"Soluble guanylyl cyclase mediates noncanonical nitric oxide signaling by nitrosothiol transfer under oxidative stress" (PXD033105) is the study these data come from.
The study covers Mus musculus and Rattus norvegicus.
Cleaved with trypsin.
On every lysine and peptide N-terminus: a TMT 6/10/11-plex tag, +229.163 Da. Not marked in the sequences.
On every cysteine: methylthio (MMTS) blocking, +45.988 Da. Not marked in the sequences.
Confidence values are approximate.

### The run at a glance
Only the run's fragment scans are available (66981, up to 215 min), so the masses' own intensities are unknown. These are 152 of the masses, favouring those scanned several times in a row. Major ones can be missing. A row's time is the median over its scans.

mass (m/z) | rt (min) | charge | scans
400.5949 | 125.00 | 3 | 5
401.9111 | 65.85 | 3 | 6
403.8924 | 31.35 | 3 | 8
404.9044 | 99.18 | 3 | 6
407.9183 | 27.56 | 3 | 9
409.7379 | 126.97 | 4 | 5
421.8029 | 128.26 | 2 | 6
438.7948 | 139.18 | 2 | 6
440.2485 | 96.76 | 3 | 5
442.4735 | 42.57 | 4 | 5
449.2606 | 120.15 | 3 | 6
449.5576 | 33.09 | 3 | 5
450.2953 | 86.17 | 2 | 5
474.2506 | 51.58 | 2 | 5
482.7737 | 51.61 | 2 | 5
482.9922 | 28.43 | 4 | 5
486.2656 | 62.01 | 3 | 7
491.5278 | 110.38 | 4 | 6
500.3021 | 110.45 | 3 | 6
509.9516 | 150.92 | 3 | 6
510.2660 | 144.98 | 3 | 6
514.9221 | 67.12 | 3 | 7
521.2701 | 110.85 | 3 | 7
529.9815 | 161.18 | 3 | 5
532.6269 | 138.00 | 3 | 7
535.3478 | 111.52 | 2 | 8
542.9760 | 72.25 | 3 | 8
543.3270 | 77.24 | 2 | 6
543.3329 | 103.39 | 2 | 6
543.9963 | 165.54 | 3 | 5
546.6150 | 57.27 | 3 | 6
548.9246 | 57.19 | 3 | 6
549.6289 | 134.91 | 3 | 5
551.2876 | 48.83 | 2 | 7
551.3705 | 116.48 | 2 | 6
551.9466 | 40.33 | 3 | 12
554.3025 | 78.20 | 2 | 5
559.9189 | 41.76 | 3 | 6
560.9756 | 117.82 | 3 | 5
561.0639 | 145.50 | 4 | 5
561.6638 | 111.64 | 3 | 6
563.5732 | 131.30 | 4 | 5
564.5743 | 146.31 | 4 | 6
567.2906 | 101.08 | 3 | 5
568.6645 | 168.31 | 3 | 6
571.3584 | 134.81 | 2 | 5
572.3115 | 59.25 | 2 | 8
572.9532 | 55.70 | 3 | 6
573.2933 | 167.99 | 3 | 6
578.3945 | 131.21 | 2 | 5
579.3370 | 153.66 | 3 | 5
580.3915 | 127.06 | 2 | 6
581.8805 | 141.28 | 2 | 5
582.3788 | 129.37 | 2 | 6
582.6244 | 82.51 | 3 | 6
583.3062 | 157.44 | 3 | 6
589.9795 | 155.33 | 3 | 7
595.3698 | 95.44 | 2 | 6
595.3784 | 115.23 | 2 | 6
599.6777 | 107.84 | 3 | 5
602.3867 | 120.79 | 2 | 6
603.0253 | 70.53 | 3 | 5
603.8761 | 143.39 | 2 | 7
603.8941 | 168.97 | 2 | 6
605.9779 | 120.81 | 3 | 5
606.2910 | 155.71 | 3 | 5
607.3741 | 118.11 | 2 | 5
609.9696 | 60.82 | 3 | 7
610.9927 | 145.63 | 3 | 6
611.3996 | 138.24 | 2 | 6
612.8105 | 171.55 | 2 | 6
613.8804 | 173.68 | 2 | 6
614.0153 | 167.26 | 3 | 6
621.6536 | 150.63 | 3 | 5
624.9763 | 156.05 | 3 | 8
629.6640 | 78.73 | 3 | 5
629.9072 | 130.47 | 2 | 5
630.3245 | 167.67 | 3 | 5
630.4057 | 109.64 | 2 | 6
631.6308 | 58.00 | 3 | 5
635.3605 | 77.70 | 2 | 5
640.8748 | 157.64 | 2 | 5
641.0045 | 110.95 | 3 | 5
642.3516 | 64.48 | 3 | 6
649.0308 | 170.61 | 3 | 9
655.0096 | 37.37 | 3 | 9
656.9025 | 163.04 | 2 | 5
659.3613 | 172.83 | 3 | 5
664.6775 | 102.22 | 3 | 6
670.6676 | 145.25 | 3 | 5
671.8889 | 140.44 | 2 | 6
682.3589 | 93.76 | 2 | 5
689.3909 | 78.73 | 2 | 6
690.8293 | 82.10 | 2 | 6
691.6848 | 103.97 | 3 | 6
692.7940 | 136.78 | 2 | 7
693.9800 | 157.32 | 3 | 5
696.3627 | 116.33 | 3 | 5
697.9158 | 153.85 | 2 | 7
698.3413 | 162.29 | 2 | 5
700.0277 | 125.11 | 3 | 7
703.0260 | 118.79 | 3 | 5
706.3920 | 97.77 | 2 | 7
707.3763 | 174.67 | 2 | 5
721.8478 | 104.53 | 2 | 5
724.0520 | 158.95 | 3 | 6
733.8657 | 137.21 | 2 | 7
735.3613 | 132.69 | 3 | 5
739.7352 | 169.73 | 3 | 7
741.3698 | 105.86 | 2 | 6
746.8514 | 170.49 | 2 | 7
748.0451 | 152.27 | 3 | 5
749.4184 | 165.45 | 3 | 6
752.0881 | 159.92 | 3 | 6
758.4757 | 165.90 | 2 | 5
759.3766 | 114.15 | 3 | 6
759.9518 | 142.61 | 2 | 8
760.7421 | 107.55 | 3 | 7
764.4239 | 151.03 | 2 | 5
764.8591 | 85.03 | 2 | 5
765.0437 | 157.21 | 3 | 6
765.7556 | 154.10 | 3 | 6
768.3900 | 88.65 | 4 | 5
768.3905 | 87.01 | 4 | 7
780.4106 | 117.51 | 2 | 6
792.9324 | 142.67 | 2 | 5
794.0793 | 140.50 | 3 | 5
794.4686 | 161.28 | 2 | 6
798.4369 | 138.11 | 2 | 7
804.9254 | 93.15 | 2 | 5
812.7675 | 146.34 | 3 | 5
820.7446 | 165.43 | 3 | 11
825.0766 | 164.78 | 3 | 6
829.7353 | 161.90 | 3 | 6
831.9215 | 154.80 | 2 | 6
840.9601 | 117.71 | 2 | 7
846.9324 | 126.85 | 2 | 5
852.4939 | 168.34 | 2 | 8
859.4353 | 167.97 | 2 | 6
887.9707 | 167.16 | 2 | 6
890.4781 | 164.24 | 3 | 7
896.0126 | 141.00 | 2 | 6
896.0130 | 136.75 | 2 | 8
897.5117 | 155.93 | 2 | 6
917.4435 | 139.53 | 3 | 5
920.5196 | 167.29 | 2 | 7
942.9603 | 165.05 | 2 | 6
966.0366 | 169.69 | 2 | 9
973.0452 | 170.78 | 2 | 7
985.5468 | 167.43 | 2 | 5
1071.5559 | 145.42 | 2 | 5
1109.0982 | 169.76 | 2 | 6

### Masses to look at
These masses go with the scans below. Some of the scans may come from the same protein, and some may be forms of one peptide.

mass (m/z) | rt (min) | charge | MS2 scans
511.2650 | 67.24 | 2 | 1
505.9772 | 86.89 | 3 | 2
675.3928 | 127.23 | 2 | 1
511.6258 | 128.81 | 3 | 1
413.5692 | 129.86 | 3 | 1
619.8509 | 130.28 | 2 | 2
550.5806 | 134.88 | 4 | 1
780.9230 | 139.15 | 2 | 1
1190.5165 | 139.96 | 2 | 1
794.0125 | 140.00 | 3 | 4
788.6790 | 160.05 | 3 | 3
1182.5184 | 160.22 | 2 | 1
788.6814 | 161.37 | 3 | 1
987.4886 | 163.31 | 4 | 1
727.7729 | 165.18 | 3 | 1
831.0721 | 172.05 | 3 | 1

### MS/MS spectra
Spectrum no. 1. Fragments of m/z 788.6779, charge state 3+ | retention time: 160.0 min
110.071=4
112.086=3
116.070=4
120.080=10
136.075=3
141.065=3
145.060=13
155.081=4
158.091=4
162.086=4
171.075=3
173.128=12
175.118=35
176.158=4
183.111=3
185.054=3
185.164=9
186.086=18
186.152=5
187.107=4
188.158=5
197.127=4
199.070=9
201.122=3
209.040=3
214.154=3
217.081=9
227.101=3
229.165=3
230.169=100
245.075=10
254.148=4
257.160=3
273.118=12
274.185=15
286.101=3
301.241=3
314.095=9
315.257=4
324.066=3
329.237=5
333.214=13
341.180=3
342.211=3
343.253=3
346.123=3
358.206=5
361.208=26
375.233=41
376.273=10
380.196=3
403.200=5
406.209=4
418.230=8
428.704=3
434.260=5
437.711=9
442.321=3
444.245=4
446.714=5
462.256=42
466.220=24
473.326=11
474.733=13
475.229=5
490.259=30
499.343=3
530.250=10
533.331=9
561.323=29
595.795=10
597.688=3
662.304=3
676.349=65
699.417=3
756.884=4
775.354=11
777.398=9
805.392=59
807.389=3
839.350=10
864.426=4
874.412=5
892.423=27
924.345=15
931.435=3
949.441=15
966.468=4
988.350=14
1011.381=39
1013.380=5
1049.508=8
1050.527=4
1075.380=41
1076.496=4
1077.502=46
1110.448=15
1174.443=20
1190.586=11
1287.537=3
Ions assigned:
- y1, 175.118
- y2, 274.185
- y3, 375.233
- y4, 490.259
- y7, 839.350
- y8, 988.350
- y9, 1075.380
- y10, 1174.443
- y11, 1287.537
- b1, 361.208
- b2, 462.256
- b3, 561.323
- b4, 676.349
- b5, 805.392
- b6, 892.423
- b7, 949.441
- b8, 1077.502
- b9, 1190.586
- y1-NH3, 158.091
- y2-NH3, 257.160
- y3-NH3, 358.206
- y7-CH4SO, 775.354
- y8-CH4SO, 924.345
- y9-CH4SO, 1011.381
- y10-CH4SO, 1110.448
- b2-H2O, 444.245
- b6-H2O, 874.412
- b7-H2O, 931.435
- a1, 333.214
- a2, 434.260
- a3, 533.331
- a5, 777.398
- a6, 864.426
- a8, 1049.508
- int. SG, 145.060
- int. TV-CO, 173.128
- int. TV-H2O, 183.111
- int. GQ, 186.086
- int. VS, 187.107
- int. ES-H2O, 199.070
- int. TV, 201.122
- int. ES, 217.081
- int. DE, 245.075
- int. SGQ, 273.118
- int. SCS, 324.066
- immonium R-NH3, 112.086
- cleaved tag, 230.169
Assignment: MTVDESGQLVSCSM(ox)DDTVR
Estimated confidence: firm, 99%
Alternative assignments: none in contention
Source protein: WD repeat-containing protein 1 (Wdr1, Q5RKI0, Rattus norvegicus)

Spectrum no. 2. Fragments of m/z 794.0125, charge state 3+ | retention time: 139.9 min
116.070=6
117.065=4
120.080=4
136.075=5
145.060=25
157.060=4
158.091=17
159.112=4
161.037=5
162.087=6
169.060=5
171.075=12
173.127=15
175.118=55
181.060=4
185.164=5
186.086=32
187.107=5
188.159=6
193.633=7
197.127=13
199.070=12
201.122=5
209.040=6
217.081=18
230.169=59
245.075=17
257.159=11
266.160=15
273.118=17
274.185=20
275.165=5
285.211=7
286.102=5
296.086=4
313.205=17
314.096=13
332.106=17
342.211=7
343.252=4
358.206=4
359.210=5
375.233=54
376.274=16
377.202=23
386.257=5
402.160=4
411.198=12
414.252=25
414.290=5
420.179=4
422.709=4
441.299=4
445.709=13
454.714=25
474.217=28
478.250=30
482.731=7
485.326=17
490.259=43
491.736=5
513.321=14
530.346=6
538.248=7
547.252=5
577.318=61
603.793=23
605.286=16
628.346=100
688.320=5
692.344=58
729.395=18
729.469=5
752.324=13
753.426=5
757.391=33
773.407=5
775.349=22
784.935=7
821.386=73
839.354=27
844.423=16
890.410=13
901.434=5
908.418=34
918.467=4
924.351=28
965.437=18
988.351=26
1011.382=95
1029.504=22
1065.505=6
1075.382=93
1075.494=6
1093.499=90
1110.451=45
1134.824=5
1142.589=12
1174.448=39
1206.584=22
Compared with scan 1, the neutral mass is about 16.00 Da heavier. Recurring here: that scan's y1, y2, y3, y4, y7, y8, y9 and y10. Shifted by that mass: that scan's b1 to 377.202, b2 to 478.250, b3 to 577.318, b4 to 692.344, b5 to 821.386.
Ions assigned:
- y1, 175.118
- y2, 274.185
- y3, 375.233
- y4, 490.259
- y5, 605.286
- y6, 752.324
- y7, 839.354
- y7++, 420.179
- y8, 988.351
- y9, 1075.382
- y10, 1174.448
- b1, 377.202
- b2, 478.250
- b3, 577.318
- b4, 692.344
- b5, 821.386
- b6, 908.418
- b7, 965.437
- b8, 1093.499
- b9, 1206.584
- y1-NH3, 158.091
- y2-NH3, 257.159
- y3-NH3, 358.206
- y6-CH4SO, 688.320
- y7-CH4SO, 775.349
- y8-CH4SO, 924.351
- y9-CH4SO, 1011.382
- y10-CH4SO, 1110.451
- b2-CH4SO, 414.252
- b3-CH4SO, 513.321
- b4-CH4SO, 628.346
- b5-CH4SO, 757.391
- b6-CH4SO, 844.423
- b6-H2O, 890.410
- b8-CH4SO, 1029.504
- b8-H2O, 1075.494
- b9-CH4SO, 1142.589
- a8, 1065.505
- int. SG-CO, 117.065
- int. SG, 145.060
- int. VS-CO, 159.112
- int. TV-CO, 173.127
- int. GQ, 186.086
- int. VS, 187.107
- int. ES-H2O, 199.070
- int. TV, 201.122
- int. ES, 217.081
- int. DE, 245.075
- int. SGQ, 273.118
- int. DES-H2O, 314.096
- int. DES, 332.106
- int. ESGQ, 402.160
- cleaved tag, 230.169
Assignment: M(ox)TVDESGQLVSCSM(ox)DDTVR
Estimated confidence: firm, 99%
Alternative assignments: none in contention
Source protein: WD repeat-containing protein 1 (Wdr1, Q5RKI0, Rattus norvegicus)

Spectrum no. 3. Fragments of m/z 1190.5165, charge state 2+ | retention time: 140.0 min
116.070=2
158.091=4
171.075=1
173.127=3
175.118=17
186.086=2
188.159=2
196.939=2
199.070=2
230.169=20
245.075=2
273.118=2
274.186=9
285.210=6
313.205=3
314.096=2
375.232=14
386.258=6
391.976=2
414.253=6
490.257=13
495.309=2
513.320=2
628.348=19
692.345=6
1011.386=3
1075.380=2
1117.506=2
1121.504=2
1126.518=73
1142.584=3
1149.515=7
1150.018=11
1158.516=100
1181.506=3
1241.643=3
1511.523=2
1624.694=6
Same neutral mass as scan 2, at another charge and at about the same time. Shared peaks include scan 2's b4, y1, y2, y3, y4 and y9.
Ions assigned:
- y1, 175.118
- y2, 274.186
- y3, 375.232
- y4, 490.257
- y9, 1075.380
- b4, 692.345
- y1-NH3, 158.091
- y9-CH4SO, 1011.386
- y15-CH4SO, 1624.694
- b2-CH4SO, 414.253
- b3-CH4SO, 513.320
- b4-CH4SO, 628.348
- b9-CH4SO, 1142.584
- b10-CH4SO, 1241.643
- p-CH4SO++, 1158.516
- p-H2O++, 1181.506
- cleaved tag, 230.169
Assignment: M(ox)TVDESGQLVSCSM(ox)DDTVR
Estimated confidence: good, 90%
Alternative assignments: none in contention
Source protein: WD repeat-containing protein 1 (Wdr1, Q5RKI0, Rattus norvegicus)

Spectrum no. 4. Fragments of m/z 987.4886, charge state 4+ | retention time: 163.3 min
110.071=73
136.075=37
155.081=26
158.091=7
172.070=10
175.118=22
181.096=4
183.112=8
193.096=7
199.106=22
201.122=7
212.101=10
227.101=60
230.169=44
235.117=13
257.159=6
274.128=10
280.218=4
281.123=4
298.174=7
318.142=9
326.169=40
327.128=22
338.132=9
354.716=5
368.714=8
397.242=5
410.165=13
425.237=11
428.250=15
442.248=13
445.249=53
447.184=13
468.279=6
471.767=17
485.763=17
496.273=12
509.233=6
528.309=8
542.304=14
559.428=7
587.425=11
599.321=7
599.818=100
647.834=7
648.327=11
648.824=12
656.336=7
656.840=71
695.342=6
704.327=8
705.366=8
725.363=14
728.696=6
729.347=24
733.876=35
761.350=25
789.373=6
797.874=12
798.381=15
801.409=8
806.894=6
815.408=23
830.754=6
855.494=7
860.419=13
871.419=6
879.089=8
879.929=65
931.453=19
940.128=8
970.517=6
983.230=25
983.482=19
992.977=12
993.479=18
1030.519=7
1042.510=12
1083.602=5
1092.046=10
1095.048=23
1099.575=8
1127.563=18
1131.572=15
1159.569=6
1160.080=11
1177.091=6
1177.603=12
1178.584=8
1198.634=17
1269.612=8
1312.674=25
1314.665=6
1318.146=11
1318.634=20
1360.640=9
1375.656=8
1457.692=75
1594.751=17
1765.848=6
Ions assigned:
- y1, 175.118
- y4, 445.249
- y7, 704.327
- y8, 761.350
- y9, 860.419
- y10, 931.453
- y11, 1030.519
- y12, 1131.572
- y15, 1360.640
- y16, 1457.692
- y16++, 729.347
- y17, 1594.751
- y17++, 797.874
- y23++, 1095.048
- y24++, 1159.569
- y26++, 1269.612
- y27++, 1318.146
- y27+++, 879.089
- b1, 587.425
- b2++, 368.714
- b3++, 442.248
- b4, 970.517
- b4++, 485.763
- b5, 1083.602
- b5++, 542.304
- b6, 1198.634
- b6++, 599.818
- b7, 1312.674
- b7++, 656.840
- b8++, 705.366
- b9++, 733.876
- b10++, 815.408
- b11++, 879.929
- b13++, 992.977
- b14++, 1042.510
- b15++, 1092.046
- b16++, 1127.563
- b17++, 1177.091
- b18+++, 830.754
- y1-NH3, 158.091
- y2-NH3, 257.159
- y17-NH3++, 789.373
- b7-H2O++, 647.834
- b7-NH3++, 648.327
- b9-NH3++, 725.363
- b10-NH3++, 806.894
- b11-NH3++, 871.419
- a1, 559.428
- a3, 855.494
- p-NH3++++, 983.230
- int. PG, 155.081
- int. GN, 172.070
- int. SI-H2O, 183.112
- int. EP-CO, 199.106
- int. SI, 201.122
- int. NP, 212.101
- int. EP, 227.101
- int. HP, 235.117
- int. PGY, 318.142
- int. PEV, 326.169
- int. DNP, 327.128
- int. PEVV, 425.237
- int. PGYE, 447.184
- int. PEVVA, 496.273
- immonium H, 110.071
- immonium Y, 136.075
- cleaved tag, 230.169
- b7-NH3++ iso1, 648.824
- y17++ iso1, 798.381
- p-NH3++++ iso1, 983.482
- b13++ iso1, 993.479
- y24++ iso1, 1160.080
- b17++ iso1, 1177.603
Assignment: KCFSIDNPGYEPEVVAVHPGGDTVAVGGSDGNVR
Estimated confidence: firm, 99%
Alternative assignments: none in contention
Source protein: WD repeat-containing protein 1 (Wdr1, Q5RKI0, Rattus norvegicus)

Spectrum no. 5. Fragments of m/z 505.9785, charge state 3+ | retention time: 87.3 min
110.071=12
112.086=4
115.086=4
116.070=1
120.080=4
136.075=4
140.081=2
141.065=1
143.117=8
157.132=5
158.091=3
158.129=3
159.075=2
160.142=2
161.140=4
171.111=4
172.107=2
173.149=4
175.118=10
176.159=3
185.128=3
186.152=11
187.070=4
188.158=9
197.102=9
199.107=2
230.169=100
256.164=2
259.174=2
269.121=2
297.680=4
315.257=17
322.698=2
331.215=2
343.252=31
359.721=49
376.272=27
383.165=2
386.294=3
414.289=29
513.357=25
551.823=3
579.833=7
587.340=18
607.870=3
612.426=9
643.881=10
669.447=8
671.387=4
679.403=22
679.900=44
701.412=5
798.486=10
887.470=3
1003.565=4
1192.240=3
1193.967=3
Ions assigned:
- y1, 376.272
- y3++, 331.215
- y4++, 359.721
- y7, 1003.565
- y8++, 551.823
- y9++, 587.340
- b1, 343.252
- b2, 414.289
- b3, 513.357
- b4, 612.426
- b5, 669.447
- b6, 798.486
- y3-NH3++, 322.698
- y4-NH3, 701.412
- y6-NH3, 887.470
- a1, 315.257
- a2, 386.294
- int. AV-CO, 143.117
- int. GE-CO, 159.075
- int. AV, 171.111
- int. GE, 187.070
- int. VVG, 256.164
- immonium R-NH3, 112.086
- cleaved tag, 230.169
Assignment: IAVVGEGREK
Estimated confidence: firm, 99%
Alternative assignments: none in contention
Source protein: WD repeat-containing protein 1 (Wdr1, Q5RKI0, Rattus norvegicus)

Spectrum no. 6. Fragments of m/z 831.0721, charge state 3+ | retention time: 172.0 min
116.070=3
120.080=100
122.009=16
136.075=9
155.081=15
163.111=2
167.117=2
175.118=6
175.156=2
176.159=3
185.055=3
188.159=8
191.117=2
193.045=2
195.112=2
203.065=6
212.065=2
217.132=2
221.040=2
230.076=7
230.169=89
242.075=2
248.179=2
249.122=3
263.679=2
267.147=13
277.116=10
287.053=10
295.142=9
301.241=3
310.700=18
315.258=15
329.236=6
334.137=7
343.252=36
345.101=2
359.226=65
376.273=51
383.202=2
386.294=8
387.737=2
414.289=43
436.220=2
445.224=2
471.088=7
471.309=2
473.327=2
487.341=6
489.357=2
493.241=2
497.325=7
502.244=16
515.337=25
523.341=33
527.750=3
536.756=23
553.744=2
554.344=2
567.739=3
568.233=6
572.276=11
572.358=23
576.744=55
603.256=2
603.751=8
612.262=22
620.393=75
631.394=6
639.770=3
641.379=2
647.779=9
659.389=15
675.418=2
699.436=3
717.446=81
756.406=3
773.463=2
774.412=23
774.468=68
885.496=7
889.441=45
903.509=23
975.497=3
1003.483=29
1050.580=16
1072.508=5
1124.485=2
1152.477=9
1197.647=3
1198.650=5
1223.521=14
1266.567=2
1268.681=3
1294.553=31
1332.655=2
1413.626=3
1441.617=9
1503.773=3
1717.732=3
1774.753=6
Ions assigned:
- y1, 376.273
- y2, 523.341
- y3, 620.393
- y3++, 310.700
- y4, 717.446
- y4++, 359.226
- y5, 774.468
- y5++, 387.737
- y6, 903.509
- y7, 1050.580
- y8, 1197.647
- y9, 1268.681
- b1, 343.252
- b2, 414.289
- b3, 515.337
- b4, 572.358
- b5, 659.389
- b6, 774.412
- b7, 889.441
- b8, 1003.483
- b9, 1152.477
- b10, 1223.521
- b11, 1294.553
- b12, 1441.617
- b14, 1717.732
- b15, 1774.753
- y4-H2O, 699.436
- y6-H2O, 885.496
- b3-H2O, 497.325
- b4-H2O, 554.344
- b5-H2O, 641.379
- b6-H2O, 756.406
- a1, 315.258
- a2, 386.294
- a3, 487.341
- a5, 631.394
- a9, 1124.485
- a12, 1413.626
- int. GP, 155.081
- int. PP-CO, 167.117
- int. SD-H2O, 185.055
- int. CA-CO, 193.045
- int. PP, 195.112
- int. SD, 203.065
- int. CA, 221.040
- int. DN, 230.076
- int. FE-CO, 249.122
- int. FF-CO, 267.147
- int. FE, 277.116
- int. FF, 295.142
- int. FEG, 334.137
- int. DDN, 345.101
- immonium F, 120.080
- cleaved tag, 230.169
Assignment: LATGSDDNCAAFFEGPPFK
Estimated confidence: firm, 99%
Alternative assignments: none in contention
Source protein: WD repeat-containing protein 1 (Wdr1, Q5RKI0, Rattus norvegicus)

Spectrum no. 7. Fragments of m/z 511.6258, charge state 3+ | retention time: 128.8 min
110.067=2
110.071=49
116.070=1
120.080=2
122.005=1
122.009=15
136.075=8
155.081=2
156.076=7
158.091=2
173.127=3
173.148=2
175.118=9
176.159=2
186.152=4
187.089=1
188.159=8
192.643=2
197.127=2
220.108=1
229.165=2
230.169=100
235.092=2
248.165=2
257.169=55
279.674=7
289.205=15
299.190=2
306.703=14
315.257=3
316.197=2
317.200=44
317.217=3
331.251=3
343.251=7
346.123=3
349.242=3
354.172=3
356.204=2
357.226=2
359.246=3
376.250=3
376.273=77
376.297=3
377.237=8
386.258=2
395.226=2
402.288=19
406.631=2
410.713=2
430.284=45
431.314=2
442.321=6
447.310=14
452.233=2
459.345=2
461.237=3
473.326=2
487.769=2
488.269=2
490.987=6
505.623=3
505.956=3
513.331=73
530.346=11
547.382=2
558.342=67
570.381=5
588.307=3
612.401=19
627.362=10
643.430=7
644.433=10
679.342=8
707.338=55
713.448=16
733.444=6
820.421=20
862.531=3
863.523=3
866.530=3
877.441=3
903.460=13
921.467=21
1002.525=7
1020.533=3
Ions assigned:
- y1, 376.273
- y2, 513.331
- y2++, 257.169
- y3, 612.401
- y3++, 306.703
- y4, 713.448
- y4++, 357.226
- y6++, 488.269
- b1, 317.200
- b2, 430.284
- b3, 558.342
- b4, 707.338
- b5, 820.421
- b6, 921.467
- b7, 1020.533
- y1-NH3, 359.246
- b6-H2O, 903.460
- b7-H2O, 1002.525
- a1, 289.205
- a2, 402.288
- a3, 530.346
- a4, 679.342
- p-H2O+++, 505.623
- immonium H, 110.071
- cleaved tag, 230.169
- p-H2O+++ iso1, 505.956
Assignment: SIQCLTVHK
Estimated confidence: firm, 99%
Alternative assignments: none in contention
Source protein: WD repeat-containing protein 1 (Wdr1, Q5RKI0, Rattus norvegicus)

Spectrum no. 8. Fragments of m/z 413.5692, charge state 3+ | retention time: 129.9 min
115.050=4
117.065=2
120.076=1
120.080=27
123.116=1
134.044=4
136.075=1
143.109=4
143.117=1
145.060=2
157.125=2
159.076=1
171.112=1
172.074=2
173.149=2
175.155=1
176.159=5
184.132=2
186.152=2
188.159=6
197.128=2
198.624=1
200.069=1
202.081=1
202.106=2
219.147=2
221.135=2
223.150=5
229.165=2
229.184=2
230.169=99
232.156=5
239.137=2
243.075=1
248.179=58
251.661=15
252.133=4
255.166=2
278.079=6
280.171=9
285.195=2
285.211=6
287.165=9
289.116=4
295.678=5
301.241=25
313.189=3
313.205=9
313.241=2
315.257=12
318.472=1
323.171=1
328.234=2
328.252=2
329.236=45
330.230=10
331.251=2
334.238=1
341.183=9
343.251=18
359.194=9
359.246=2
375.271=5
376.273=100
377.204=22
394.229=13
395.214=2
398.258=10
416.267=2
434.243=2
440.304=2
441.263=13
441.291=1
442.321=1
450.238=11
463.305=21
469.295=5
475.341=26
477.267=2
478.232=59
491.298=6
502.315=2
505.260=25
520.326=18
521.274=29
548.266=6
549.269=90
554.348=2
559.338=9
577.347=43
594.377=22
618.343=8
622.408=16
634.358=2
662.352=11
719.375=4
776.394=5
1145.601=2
Ions assigned:
- y1, 376.273
- y2, 463.305
- y2++, 232.156
- y3, 520.326
- y4, 577.347
- b1, 329.236
- b2, 478.232
- b3, 549.269
- b4, 662.352
- b5, 719.375
- b6, 776.394
- y1-NH3, 359.246
- y2-H2O++, 223.150
- y3-H2O, 502.315
- y3-H2O++, 251.661
- y4-H2O, 559.338
- y4-H2O++, 280.171
- a1, 301.241
- a2, 450.238
- a3, 521.274
- a4, 634.358
- int. GG, 115.050
- int. GS-CO, 117.065
- int. LG-CO, 143.117
- int. GS, 145.060
- int. LG, 171.112
- int. GGS, 202.081
- cleaved tag, 230.169
Assignment: VCALGGSK
Estimated confidence: firm, 99%
Alternative assignments: none in contention
Source protein: WD repeat-containing protein 1 (Wdr1, Q5RKI0, Rattus norvegicus)

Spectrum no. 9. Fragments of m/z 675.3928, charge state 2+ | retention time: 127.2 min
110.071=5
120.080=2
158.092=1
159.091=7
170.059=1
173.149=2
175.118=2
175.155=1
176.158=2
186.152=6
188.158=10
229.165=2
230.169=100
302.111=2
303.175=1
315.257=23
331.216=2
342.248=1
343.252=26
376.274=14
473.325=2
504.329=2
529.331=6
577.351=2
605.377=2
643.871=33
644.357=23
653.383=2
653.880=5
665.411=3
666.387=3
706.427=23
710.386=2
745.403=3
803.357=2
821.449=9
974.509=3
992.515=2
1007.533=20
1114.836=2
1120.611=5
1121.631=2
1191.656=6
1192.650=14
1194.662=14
Ions assigned:
- y1, 376.274
- y2, 504.329
- y3, 605.377
- y4, 706.427
- y5, 821.449
- y6, 1007.533
- b1, 343.252
- b2, 529.331
- b3, 644.357
- b4, 745.403
- b6, 974.509
- a1, 315.257
- p-H2O++, 666.387
- int. WD, 302.111
- immonium W, 159.091
- cleaved tag, 230.169
Assignment: IWDTTQK
Estimated confidence: firm, 99%
Alternative assignments: none in contention
Source protein: WD repeat-containing protein 1 (Wdr1, Q5RKI0, Rattus norvegicus)

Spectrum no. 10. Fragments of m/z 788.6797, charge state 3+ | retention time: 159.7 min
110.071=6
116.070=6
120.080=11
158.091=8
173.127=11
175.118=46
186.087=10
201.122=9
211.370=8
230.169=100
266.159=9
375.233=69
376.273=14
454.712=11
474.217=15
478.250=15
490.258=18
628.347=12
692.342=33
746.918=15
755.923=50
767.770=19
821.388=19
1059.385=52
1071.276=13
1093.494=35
The same precursor as scan 1 and at about the same time. A modification may sit on another residue here, which would move the fragments between the two sites. Recurring here: that scan's y1, y3 and y4.
Ions assigned:
- y1, 175.118
- y3, 375.233
- y4, 490.258
- y9, 1059.385
- b2, 478.250
- b4, 692.342
- b5, 821.388
- b8, 1093.494
- y1-NH3, 158.091
- b4-CH4SO, 628.347
- int. TV-CO, 173.127
- int. GQ, 186.087
- int. TV, 201.122
- cleaved tag, 230.169
Assignment: M(ox)TVDESGQLVSCSMDDTVR
Estimated confidence: good, 90%
Alternative assignments: none in contention
Source protein: WD repeat-containing protein 1 (Wdr1, Q5RKI0, Rattus norvegicus)

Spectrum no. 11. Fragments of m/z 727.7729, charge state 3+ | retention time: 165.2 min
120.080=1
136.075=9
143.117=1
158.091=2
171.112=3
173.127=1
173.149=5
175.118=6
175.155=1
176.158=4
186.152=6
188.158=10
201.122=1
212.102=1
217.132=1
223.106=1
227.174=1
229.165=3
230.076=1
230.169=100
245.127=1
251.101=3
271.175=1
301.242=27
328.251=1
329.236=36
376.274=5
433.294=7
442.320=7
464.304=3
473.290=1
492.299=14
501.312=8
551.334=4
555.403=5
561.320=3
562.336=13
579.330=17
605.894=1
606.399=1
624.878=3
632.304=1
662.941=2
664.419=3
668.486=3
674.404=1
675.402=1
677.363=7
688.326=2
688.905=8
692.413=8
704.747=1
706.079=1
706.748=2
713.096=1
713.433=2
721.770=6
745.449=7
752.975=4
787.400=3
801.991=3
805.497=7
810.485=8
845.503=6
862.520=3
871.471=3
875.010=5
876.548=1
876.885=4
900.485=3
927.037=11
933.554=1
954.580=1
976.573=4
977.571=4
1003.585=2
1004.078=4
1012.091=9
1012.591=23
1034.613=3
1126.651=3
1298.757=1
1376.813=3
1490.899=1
Ions assigned:
- y1, 376.274
- y2, 433.294
- y3, 562.336
- y4, 677.363
- y7++, 624.878
- y9, 1376.813
- y9++, 688.905
- y10++, 745.449
- y11++, 801.991
- y12++, 845.503
- y13++, 927.037
- b1, 329.236
- b2, 492.299
- b3, 579.330
- b4, 692.413
- b5, 805.497
- b6, 862.520
- b7, 933.554
- b10++, 752.975
- b11++, 810.485
- b12++, 875.010
- b3-H2O, 561.320
- b4-H2O, 674.404
- a1, 301.242
- a2, 464.304
- a3, 551.334
- a4, 664.419
- p-H2O+++, 721.770
- int. LG-CO, 143.117
- int. LG, 171.112
- int. SI-CO, 173.127
- int. SI, 201.122
- int. YS-CO, 223.106
- int. IL, 227.174
- int. YS, 251.101
- int. KD, 473.290
- immonium Y, 136.075
- cleaved tag, 230.169
Assignment: VYSILGATLKDEGK
Estimated confidence: firm, 99%
Alternative assignments: none in contention
Source protein: WD repeat-containing protein 1 (Wdr1, Q5RKI0, Rattus norvegicus)

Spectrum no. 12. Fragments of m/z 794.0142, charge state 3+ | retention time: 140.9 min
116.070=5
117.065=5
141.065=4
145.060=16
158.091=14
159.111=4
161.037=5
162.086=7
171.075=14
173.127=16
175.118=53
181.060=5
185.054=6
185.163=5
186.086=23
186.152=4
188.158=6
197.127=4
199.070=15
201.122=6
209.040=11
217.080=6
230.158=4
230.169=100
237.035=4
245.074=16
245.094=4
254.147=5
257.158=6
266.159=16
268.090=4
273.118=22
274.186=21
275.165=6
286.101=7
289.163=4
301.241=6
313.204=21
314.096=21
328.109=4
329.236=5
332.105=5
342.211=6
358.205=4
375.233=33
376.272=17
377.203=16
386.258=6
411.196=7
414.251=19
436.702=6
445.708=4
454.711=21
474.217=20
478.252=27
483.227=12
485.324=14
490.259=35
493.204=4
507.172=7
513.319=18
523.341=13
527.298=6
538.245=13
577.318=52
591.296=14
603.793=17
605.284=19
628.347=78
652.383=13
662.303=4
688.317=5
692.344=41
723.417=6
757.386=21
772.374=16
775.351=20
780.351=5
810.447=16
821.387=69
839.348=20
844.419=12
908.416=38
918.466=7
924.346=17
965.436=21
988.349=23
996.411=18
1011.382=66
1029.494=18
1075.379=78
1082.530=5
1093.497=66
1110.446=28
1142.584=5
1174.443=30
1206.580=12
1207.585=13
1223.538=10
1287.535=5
The same neutral mass as scan 3, at another charge. Shared peaks include scan 3's b4, y1, y2, y3, y4 and y9.
Ions assigned:
- y1, 175.118
- y2, 274.186
- y3, 375.233
- y4, 490.259
- y5, 605.284
- y7, 839.348
- y8, 988.349
- y9, 1075.379
- y10, 1174.443
- y11, 1287.535
- b1, 377.203
- b2, 478.252
- b3, 577.318
- b4, 692.344
- b5, 821.387
- b6, 908.416
- b7, 965.436
- b8, 1093.497
- b9, 1206.580
- y1-NH3, 158.091
- y2-NH3, 257.158
- y3-NH3, 358.205
- y6-CH4SO, 688.317
- y7-CH4SO, 775.351
- y8-CH4SO, 924.346
- y9-CH4SO, 1011.382
- y10-CH4SO, 1110.446
- y11-CH4SO, 1223.538
- b2-CH4SO, 414.251
- b3-CH4SO, 513.319
- b4-CH4SO, 628.347
- b5-CH4SO, 757.386
- b6-CH4SO, 844.419
- b8-CH4SO, 1029.494
- b9-CH4SO, 1142.584
- int. SGQ, 273.118
- int. DES-H2O, 314.096
- int. DES, 332.105
- cleaved tag, 230.169
- b9 iso1, 1207.585
Assignment: M(ox)TVDESGQLVSCSM(ox)DDTVR
Estimated confidence: firm, 99%
Alternative assignments: none in contention
Source protein: WD repeat-containing protein 1 (Wdr1, Q5RKI0, Rattus norvegicus)

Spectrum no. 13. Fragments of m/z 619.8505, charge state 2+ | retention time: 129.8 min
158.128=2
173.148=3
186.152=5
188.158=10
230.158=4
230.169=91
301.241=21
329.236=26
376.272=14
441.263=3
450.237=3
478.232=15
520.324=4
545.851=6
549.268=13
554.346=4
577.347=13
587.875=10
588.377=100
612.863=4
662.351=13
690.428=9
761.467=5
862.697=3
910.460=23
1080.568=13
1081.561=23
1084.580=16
The same neutral mass as scan 8, at another charge and at about the same time. Shared peaks include scan 8's b1, b2, b3, b4, y1, y3 and y4.
Ions assigned:
- y1, 376.272
- y3, 520.324
- y4, 577.347
- y5, 690.428
- y6, 761.467
- y7, 910.460
- b1, 329.236
- b2, 478.232
- b3, 549.268
- b4, 662.351
- a1, 301.241
- a2, 450.237
- cleaved tag, 230.169
Assignment: VCALGGSK
Estimated confidence: firm, 99%
Alternative assignments: none in contention
Source protein: WD repeat-containing protein 1 (Wdr1, Q5RKI0, Rattus norvegicus)

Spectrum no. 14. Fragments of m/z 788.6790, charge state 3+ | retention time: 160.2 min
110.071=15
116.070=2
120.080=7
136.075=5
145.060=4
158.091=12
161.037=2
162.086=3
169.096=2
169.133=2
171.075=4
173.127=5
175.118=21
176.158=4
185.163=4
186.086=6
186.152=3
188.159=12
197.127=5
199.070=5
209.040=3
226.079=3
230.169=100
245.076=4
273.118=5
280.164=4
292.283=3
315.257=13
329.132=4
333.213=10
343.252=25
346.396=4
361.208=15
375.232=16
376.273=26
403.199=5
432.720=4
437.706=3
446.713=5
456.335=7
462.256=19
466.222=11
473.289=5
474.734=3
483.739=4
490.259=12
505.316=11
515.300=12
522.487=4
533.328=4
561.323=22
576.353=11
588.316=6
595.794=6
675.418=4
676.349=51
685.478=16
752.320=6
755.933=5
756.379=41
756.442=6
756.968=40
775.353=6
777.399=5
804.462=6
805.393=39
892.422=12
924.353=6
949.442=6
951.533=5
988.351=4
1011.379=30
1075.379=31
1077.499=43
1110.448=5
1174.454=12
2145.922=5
Same precursor as scan 10. A modification may sit on another residue here, which would move the fragments between the two sites. The peaks in common include scan 10's y1, y3 and y4.
Ions assigned:
- y1, 175.118
- y3, 375.232
- y4, 490.259
- y6, 752.320
- y8, 988.351
- y9, 1075.379
- y10, 1174.454
- b1, 361.208
- b2, 462.256
- b3, 561.323
- b4, 676.349
- b5, 805.393
- b6, 892.422
- b7, 949.442
- b8, 1077.499
- y1-NH3, 158.091
- y7-CH4SO, 775.353
- y8-CH4SO, 924.353
- y9-CH4SO, 1011.379
- y10-CH4SO, 1110.448
- a1, 333.213
- a3, 533.328
- a5, 777.399
- int. SGQ, 273.118
- cleaved tag, 230.169
Assignment: MTVDESGQLVSCSM(ox)DDTVR
Estimated confidence: firm, 99%
Alternative assignments: none in contention
Source protein: WD repeat-containing protein 1 (Wdr1, Q5RKI0, Rattus norvegicus)

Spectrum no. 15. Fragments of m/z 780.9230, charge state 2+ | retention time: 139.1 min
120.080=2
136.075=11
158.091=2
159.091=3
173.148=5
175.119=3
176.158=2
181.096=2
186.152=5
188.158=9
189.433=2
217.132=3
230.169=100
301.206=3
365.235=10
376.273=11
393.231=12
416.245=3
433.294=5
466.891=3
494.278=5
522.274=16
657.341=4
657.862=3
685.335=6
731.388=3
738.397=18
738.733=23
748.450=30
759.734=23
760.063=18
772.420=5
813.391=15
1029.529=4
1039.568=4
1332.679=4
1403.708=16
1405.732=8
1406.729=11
Ions assigned:
- y1, 376.273
- y2, 433.294
- y5, 748.450
- y7, 1039.568
- b1, 393.231
- b2, 522.274
- b3, 685.335
- b4, 813.391
- a1, 365.235
- a2, 494.278
- a3, 657.341
- immonium F, 120.080
- immonium Y, 136.075
- cleaved tag, 230.169
Assignment: YEYQPFAGK
Estimated confidence: firm, 99%
Alternative assignments: none in contention
Source protein: WD repeat-containing protein 1 (Wdr1, Q5RKI0, Rattus norvegicus)

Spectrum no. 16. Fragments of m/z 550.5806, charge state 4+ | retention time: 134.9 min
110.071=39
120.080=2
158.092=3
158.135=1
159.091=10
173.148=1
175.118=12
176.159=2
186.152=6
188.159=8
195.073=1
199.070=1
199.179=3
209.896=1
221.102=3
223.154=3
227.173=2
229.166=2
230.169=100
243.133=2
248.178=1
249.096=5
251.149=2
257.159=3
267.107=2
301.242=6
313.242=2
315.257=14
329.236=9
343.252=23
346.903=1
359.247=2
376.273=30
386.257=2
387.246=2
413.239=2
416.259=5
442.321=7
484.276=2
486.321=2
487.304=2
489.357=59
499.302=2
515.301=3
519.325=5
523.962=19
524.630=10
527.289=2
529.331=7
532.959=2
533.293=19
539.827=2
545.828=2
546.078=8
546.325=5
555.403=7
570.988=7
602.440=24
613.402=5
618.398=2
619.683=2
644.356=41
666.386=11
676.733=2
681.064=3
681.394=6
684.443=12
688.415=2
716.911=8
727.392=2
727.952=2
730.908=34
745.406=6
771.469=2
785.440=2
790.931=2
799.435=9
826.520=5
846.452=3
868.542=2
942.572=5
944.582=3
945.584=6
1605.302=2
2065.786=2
Ions assigned:
- y1, 376.273
- y2, 489.357
- y3, 602.440
- y5, 868.542
- y6++, 613.402
- y8++, 727.952
- y9+++, 519.325
- y11+++, 619.683
- b1, 343.252
- b2, 529.331
- b3, 644.356
- b4, 745.406
- b5, 846.452
- b7++, 666.386
- b8++, 730.908
- b9++, 799.435
- b9+++, 533.293
- b10+++, 570.988
- y1-NH3, 359.247
- b4-H2O, 727.392
- a1, 315.257
- p-H2O++++, 546.078
- p-NH3++++, 546.325
- int. LL-CO, 199.179
- int. HL-CO, 223.154
- int. LL, 227.173
- int. EH-H2O, 249.096
- int. HL, 251.149
- int. EH, 267.107
- int. QK, 486.321
- int. KE, 487.304
- int. TTQK, 688.415
- immonium H, 110.071
- immonium W, 159.091
- cleaved tag, 230.169
Assignment: IWDTTQKEHLLK
Estimated confidence: tentative, 50%
Alternative assignments: IWDTTQKEHILK (tentative, 50%)
Leucine and isoleucine cannot be told apart here.
Source protein: WD repeat-containing protein 1 (Wdr1, Q5RKI0, Rattus norvegicus)
Likely co-fragmented peptide: VLLEAAVR (2+, m/z 550.35): y1 175.118, y4 416.259, b2 442.321, b3 555.403, b4 684.443, y7 771.469, b6 826.520

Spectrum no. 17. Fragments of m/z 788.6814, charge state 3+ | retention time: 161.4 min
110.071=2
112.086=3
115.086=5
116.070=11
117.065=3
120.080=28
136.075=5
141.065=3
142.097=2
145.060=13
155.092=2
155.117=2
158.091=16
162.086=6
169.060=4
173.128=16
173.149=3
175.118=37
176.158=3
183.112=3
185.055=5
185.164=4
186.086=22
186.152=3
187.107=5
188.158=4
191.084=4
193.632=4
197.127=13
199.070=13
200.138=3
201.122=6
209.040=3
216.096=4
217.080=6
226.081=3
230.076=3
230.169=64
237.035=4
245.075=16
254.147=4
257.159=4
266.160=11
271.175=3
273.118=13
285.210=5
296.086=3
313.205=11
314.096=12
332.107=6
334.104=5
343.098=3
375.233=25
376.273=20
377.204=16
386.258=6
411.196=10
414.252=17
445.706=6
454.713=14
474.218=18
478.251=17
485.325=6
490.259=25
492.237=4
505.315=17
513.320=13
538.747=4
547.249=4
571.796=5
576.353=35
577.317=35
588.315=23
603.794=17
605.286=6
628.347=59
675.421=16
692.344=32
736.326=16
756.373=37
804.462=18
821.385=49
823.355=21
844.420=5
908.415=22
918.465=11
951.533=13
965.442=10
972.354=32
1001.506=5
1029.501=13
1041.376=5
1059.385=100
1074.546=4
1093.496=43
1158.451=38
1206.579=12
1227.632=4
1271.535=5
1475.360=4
Same precursor as scan 10, but 2 min later. The peaks in common include scan 10's b2, b4, b5, b8, y1, y3, y4 and y9.
Ions assigned:
- y1, 175.118
- y3, 375.233
- y4, 490.259
- y5, 605.286
- y6, 736.326
- y7, 823.355
- y8, 972.354
- y9, 1059.385
- y10, 1158.451
- y11, 1271.535
- b1, 377.204
- b2, 478.251
- b3, 577.317
- b4, 692.344
- b5, 821.385
- b6, 908.415
- b7, 965.442
- b8, 1093.496
- b9, 1206.579
- y1-NH3, 158.091
- y2-NH3, 257.159
- y9-H2O, 1041.376
- b2-CH4SO, 414.252
- b3-CH4SO, 513.320
- b4-CH4SO, 628.347
- b6-CH4SO, 844.420
- b8-CH4SO, 1029.501
- int. SG-CO, 117.065
- int. SG, 145.060
- int. TV-CO, 173.128
- int. TV-H2O, 183.112
- int. GQ, 186.086
- int. VS, 187.107
- int. ES-H2O, 199.070
- int. TV, 201.122
- int. SC-CO, 209.040
- int. ES, 217.080
- int. SC, 237.035
- int. DE, 245.075
- int. SGQ, 273.118
- int. DES-H2O, 314.096
- int. DES, 332.107
- int. SMD, 334.104
- immonium R-NH3, 112.086
- cleaved tag, 230.169
Assignment: M(ox)TVDESGQLVSCSMDDTVR
Estimated confidence: firm, 99%
Alternative assignments: none in contention
Source protein: WD repeat-containing protein 1 (Wdr1, Q5RKI0, Rattus norvegicus)

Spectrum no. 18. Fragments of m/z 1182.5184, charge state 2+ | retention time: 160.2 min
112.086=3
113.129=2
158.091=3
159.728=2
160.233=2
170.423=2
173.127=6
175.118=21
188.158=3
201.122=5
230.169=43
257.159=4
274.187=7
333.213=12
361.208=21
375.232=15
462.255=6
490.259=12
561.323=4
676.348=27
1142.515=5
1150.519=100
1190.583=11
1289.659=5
Same neutral mass as scan 17, at another charge. A modification may sit on another residue here, which would move the fragments between the two sites. Recurring here: that scan's y1, y3 and y4.
Ions assigned:
- y1, 175.118
- y2, 274.187
- y3, 375.232
- y4, 490.259
- b1, 361.208
- b2, 462.255
- b3, 561.323
- b4, 676.348
- b9, 1190.583
- b10, 1289.659
- y1-NH3, 158.091
- y2-NH3, 257.159
- a1, 333.213
- p-CH4SO++, 1150.519
- int. TV-CO, 173.127
- int. TV, 201.122
- immonium R-NH3, 112.086
- cleaved tag, 230.169
Assignment: MTVDESGQLVSCSM(ox)DDTVR
Estimated confidence: firm, 99%
Alternative assignments: none in contention
Source protein: WD repeat-containing protein 1 (Wdr1, Q5RKI0, Rattus norvegicus)

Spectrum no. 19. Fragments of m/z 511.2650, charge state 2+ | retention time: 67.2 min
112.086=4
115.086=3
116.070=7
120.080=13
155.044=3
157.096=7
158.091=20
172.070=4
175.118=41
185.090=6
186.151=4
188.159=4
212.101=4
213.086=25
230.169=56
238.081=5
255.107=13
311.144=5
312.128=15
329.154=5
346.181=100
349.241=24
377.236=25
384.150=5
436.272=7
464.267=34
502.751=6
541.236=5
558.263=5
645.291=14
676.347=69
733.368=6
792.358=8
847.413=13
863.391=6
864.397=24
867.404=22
Ions assigned:
- y1, 175.118
- y3, 346.181
- y5, 558.263
- y6, 645.291
- b1, 377.236
- b2, 464.267
- b4, 676.347
- b5, 733.368
- b6, 847.413
- y1-NH3, 158.091
- y3-NH3, 329.154
- y5-NH3, 541.236
- a1, 349.241
- a2, 436.272
- p-NH3++, 502.751
- int. SP-CO, 157.096
- int. GN, 172.070
- int. SP, 185.090
- int. PD, 213.086
- int. PDGN, 384.150
- immonium R-NH3, 112.086
- immonium F, 120.080
- cleaved tag, 230.169
Assignment: FSPDGNR
Estimated confidence: firm, 98%
Alternative assignments: none in contention
Source protein: WD repeat-containing protein 1 (Wdr1, Q5RKI0, Rattus norvegicus)

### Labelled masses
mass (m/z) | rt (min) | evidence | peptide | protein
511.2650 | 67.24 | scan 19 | FSPDGNR | Wdr1
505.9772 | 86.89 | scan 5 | IAVVGEGREK | Wdr1
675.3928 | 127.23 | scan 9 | IWDTTQK | Wdr1
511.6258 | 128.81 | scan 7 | SIQCLTVHK | Wdr1
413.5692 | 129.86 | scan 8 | VCALGGSK | Wdr1
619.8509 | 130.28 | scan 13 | VCALGGSK | Wdr1
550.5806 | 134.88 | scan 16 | IWDTTQKEHLLK (I or L uncertain) | Wdr1
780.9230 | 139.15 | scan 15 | YEYQPFAGK | Wdr1
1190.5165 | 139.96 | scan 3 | M(ox)TVDESGQLVSCSM(ox)DDTVR | Wdr1
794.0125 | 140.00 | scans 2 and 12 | M(ox)TVDESGQLVSCSM(ox)DDTVR | Wdr1
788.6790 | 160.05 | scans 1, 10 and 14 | MTVDESGQLVSCSM(ox)DDTVR | Wdr1
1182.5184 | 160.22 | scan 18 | MTVDESGQLVSCSM(ox)DDTVR | Wdr1
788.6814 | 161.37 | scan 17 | M(ox)TVDESGQLVSCSMDDTVR | Wdr1
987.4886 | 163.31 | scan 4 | KCFSIDNPGYEPEVVAVHPGGDTVAVGGSDGNVR | Wdr1
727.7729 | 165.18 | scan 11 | VYSILGATLKDEGK | Wdr1
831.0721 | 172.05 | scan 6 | LATGSDDNCAAFFEGPPFK | Wdr1

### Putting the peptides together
- Scans 1, 2, 3, 4, 5, 6, 7, 8, 9, 10, 11, 12, 13, 14, 15, 16, 17, 18 and 19: 11 peptides of WD repeat-containing protein 1 (Wdr1, Q5RKI0, Rattus norvegicus). These scans cover residues 84-104, 117-126, 162-180, 197-203, 224-231, 322-330, 371-389 and 437-484 of its 606 residues.